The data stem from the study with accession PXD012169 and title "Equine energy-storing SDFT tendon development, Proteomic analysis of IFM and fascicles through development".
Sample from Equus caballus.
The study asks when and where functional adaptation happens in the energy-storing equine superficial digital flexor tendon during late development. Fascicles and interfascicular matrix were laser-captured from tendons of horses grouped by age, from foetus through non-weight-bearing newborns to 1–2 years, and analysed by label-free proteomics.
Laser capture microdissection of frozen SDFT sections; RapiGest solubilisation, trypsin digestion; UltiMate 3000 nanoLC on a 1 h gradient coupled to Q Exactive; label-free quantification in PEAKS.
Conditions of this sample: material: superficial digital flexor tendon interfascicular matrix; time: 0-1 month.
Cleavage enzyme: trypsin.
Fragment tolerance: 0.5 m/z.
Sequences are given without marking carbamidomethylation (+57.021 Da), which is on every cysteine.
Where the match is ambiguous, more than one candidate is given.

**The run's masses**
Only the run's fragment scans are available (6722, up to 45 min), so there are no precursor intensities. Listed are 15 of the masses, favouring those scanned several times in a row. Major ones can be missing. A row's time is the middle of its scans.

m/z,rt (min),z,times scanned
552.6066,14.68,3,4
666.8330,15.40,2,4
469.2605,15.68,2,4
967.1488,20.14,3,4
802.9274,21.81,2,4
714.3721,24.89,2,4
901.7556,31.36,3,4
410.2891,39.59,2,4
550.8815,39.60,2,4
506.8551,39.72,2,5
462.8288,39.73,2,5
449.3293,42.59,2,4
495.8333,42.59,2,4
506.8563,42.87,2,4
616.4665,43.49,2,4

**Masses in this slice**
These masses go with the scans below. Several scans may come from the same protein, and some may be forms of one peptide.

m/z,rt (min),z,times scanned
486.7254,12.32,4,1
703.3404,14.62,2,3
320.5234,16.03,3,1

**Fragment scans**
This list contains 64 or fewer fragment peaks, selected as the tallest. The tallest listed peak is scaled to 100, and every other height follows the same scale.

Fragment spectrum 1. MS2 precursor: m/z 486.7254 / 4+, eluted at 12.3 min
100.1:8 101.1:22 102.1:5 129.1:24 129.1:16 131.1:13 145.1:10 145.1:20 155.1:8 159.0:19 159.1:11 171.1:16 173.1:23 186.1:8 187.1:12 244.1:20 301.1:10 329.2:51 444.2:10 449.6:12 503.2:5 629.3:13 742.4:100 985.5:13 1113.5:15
Identified fragments: no ion series assigned
Best hit: no peptide assigned

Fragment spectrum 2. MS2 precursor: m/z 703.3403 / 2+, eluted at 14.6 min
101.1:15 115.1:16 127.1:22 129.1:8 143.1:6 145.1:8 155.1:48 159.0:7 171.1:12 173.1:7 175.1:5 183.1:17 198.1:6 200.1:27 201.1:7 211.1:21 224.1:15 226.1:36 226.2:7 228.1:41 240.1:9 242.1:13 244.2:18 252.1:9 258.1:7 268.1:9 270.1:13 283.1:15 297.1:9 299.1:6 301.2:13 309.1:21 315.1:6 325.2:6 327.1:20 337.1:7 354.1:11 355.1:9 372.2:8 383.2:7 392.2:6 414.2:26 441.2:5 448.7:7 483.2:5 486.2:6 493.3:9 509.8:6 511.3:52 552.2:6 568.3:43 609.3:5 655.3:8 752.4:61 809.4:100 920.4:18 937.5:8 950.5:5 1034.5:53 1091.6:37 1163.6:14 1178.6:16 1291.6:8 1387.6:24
Identified fragments: 244.2 y2 +PQ, 301.2 y3 +G, 752.4 y8, 809.4 y9 +G, 1034.5 y11 +PK, 1091.6 y12 +G, 315.1 b3 +GEQ, 129.1 y1-H2O, 226.1 y2-H2O, 283.1 y3-H2O, 297.1 b3-H2O, 354.1 b4-H2O, 159.0 a2, 441.2 a5, 920.4 b10-NH3 or y10-NH3, 937.5 y10 or b10
Best hit: GEQGPKGEPGPAGPQ
Estimated confidence: firm
From: Collagen type II alpha 1 chain (COL2A1, A0A5F5PIB7)

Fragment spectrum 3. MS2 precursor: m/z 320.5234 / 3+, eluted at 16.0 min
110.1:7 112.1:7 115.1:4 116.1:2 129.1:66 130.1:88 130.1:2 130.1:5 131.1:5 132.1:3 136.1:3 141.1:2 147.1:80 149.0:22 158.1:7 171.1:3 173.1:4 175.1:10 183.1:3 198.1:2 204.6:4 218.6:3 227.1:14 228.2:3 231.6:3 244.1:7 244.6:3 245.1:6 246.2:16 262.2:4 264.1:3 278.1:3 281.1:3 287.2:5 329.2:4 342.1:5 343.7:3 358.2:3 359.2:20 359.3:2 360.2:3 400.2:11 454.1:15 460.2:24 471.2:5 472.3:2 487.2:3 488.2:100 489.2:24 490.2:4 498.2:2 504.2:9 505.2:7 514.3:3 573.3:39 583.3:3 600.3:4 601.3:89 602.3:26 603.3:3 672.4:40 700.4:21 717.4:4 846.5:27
Identified fragments: 147.1 y1 +K, 246.2 y2 +V, 601.3 y5 +QIN, 700.4 y6 +V, 359.2 b4, 487.2 b5 +Q, 244.1 b5++, 600.3 b6 +I, 129.1 y1-H2O, 130.1 y1-NH3, 602.3 y5 isotope
Best hit: SATVQINVK
Estimated confidence: fair
Next best: SATVIQNVK, speculative
Two adjacent residues could be the other way round.
From: Protocadherin 17 (PCDH17, A0A3Q2GY88), if the peptide is right

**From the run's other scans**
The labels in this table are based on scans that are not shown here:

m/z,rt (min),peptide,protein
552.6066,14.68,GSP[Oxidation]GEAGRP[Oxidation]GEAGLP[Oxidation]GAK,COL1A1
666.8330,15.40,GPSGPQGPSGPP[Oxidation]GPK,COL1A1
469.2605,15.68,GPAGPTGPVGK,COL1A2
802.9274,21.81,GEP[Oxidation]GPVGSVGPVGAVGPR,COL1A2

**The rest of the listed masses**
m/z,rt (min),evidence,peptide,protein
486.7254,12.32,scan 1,unassigned,-
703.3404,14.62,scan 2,GEQGPKGEPGPAGPQ,COL2A1
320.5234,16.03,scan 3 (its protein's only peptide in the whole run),SATVQINVK (uncertain),"PCDH17, if the peptide is right (rests on one peptide)"
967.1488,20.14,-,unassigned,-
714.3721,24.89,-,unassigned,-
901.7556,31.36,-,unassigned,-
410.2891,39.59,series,"likely a PEG-type polymer or detergent, one of a series 44.026 Da apart in neutral mass",-
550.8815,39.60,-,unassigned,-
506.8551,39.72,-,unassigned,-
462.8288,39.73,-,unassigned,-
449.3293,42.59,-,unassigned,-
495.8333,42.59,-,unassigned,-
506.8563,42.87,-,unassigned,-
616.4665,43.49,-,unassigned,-